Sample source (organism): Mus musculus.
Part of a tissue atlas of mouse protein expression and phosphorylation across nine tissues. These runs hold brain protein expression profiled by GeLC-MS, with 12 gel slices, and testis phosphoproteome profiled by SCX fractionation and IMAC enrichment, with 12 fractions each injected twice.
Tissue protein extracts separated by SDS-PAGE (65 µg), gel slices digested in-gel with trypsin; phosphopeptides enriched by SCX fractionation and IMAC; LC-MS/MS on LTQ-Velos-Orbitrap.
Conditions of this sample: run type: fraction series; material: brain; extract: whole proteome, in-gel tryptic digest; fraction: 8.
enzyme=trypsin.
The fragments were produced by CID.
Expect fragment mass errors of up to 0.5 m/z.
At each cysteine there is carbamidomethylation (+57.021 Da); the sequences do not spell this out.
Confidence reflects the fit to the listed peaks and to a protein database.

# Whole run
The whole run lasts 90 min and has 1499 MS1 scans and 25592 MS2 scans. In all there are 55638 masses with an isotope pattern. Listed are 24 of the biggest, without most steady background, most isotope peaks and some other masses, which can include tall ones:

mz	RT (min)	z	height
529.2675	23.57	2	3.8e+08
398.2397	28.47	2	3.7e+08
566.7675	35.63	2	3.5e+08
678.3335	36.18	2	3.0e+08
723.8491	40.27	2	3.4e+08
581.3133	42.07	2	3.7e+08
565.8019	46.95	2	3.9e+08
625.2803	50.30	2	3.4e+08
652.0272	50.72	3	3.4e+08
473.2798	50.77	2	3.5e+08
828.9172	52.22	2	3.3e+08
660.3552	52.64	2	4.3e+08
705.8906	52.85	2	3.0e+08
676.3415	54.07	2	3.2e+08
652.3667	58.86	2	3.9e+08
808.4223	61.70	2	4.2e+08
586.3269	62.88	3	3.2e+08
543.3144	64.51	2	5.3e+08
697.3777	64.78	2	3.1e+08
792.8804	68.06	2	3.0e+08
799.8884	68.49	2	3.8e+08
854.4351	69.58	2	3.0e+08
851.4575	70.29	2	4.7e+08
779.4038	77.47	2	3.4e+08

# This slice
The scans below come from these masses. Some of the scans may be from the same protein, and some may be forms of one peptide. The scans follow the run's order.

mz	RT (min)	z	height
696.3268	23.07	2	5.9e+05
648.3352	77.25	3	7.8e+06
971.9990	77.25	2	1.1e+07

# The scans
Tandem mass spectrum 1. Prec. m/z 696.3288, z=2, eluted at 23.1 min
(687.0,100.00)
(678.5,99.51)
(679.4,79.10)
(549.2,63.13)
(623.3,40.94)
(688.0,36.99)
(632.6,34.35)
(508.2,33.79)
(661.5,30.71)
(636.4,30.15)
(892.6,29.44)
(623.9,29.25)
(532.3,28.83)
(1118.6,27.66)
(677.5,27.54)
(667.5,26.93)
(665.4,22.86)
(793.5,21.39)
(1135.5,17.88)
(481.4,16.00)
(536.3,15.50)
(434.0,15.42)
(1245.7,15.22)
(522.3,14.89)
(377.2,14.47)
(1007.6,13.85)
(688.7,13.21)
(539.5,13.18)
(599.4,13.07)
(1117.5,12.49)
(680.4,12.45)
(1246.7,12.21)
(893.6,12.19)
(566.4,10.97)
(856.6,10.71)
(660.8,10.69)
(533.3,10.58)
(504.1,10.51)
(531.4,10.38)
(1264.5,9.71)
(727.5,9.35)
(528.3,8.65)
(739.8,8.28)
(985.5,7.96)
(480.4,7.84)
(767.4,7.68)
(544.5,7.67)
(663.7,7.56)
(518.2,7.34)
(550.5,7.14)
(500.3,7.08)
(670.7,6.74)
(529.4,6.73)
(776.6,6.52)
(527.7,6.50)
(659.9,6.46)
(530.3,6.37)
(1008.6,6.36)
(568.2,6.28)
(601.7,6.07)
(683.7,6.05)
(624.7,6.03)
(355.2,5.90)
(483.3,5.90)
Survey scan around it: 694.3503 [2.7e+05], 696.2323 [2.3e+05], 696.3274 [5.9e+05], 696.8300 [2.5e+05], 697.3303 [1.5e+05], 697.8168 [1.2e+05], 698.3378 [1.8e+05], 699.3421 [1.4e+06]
Peptide matches:
1) KQQDVQEEMEK, probability 0.99
Source protein: Tetratricopeptide repeat protein 5 (Ttc5, Q99LG4)
Matched peaks: 483.3 is b4-NH3, 500.3 is b4, 518.2 is y4-H2O, 536.3 is y4, 599.4 is b5, 632.6 is y10²⁺, 665.4 is y5, 687.0 is prec-H2O²⁺, 727.5 is b6, 793.5 is y6, 856.6 is b7, 892.6 is y7, 893.6 is y7 isotope, 985.5 is b8, 1007.6 is y8, 1008.6 is y8 isotope, 1135.5 is y9, 1245.7 is b10, 1246.7 is b10 isotope

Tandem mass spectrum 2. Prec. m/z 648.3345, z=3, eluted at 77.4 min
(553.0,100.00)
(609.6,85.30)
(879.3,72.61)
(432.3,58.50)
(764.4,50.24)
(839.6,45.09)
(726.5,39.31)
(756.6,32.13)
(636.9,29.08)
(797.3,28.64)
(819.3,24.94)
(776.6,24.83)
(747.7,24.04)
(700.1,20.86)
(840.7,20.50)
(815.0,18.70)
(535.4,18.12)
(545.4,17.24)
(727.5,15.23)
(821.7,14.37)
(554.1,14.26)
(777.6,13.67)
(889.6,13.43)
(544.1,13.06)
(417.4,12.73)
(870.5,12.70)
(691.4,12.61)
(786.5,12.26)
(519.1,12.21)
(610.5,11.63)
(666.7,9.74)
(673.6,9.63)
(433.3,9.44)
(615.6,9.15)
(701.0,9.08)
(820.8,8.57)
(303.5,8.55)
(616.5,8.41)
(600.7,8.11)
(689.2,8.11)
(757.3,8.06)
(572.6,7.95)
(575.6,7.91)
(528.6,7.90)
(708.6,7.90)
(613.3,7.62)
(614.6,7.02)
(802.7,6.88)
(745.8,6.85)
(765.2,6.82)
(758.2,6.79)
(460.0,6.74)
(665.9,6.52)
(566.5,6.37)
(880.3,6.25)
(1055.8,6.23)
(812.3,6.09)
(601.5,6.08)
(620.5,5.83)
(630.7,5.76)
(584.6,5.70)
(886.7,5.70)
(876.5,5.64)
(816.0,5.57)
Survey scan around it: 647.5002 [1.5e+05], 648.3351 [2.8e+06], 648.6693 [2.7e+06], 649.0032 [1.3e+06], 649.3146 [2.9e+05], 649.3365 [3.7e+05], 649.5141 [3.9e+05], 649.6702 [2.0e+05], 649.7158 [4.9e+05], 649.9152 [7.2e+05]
Peptide matches: no peptide assigned

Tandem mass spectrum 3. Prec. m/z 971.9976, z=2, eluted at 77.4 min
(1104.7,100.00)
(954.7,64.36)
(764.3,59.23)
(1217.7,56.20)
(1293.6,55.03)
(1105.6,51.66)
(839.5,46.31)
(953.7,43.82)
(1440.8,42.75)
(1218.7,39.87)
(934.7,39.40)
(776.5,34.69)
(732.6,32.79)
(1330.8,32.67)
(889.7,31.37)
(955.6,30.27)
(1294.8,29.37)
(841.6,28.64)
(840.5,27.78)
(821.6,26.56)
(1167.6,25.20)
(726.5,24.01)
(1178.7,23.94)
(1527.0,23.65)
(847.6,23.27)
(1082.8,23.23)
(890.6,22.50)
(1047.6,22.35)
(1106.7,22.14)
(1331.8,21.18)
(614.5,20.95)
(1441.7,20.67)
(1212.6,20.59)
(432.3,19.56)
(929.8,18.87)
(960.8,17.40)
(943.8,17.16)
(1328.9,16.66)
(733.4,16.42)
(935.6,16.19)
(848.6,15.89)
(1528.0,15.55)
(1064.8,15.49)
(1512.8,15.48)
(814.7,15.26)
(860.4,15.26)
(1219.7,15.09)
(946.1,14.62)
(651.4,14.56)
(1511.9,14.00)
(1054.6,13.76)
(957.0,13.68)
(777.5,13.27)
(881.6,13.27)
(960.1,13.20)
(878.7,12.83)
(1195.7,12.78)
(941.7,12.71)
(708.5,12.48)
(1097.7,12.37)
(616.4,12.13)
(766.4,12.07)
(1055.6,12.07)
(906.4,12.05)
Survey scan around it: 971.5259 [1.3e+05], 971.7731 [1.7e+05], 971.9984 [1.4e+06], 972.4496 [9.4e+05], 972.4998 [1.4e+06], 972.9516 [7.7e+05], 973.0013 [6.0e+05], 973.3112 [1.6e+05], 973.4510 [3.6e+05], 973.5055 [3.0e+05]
Peptide matches: no reliable match

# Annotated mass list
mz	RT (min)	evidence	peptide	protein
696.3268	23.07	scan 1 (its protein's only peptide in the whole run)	KQQDVQEEMEK	Ttc5 (rests on one peptide)
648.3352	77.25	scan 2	not assigned	-
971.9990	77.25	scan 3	not assigned	-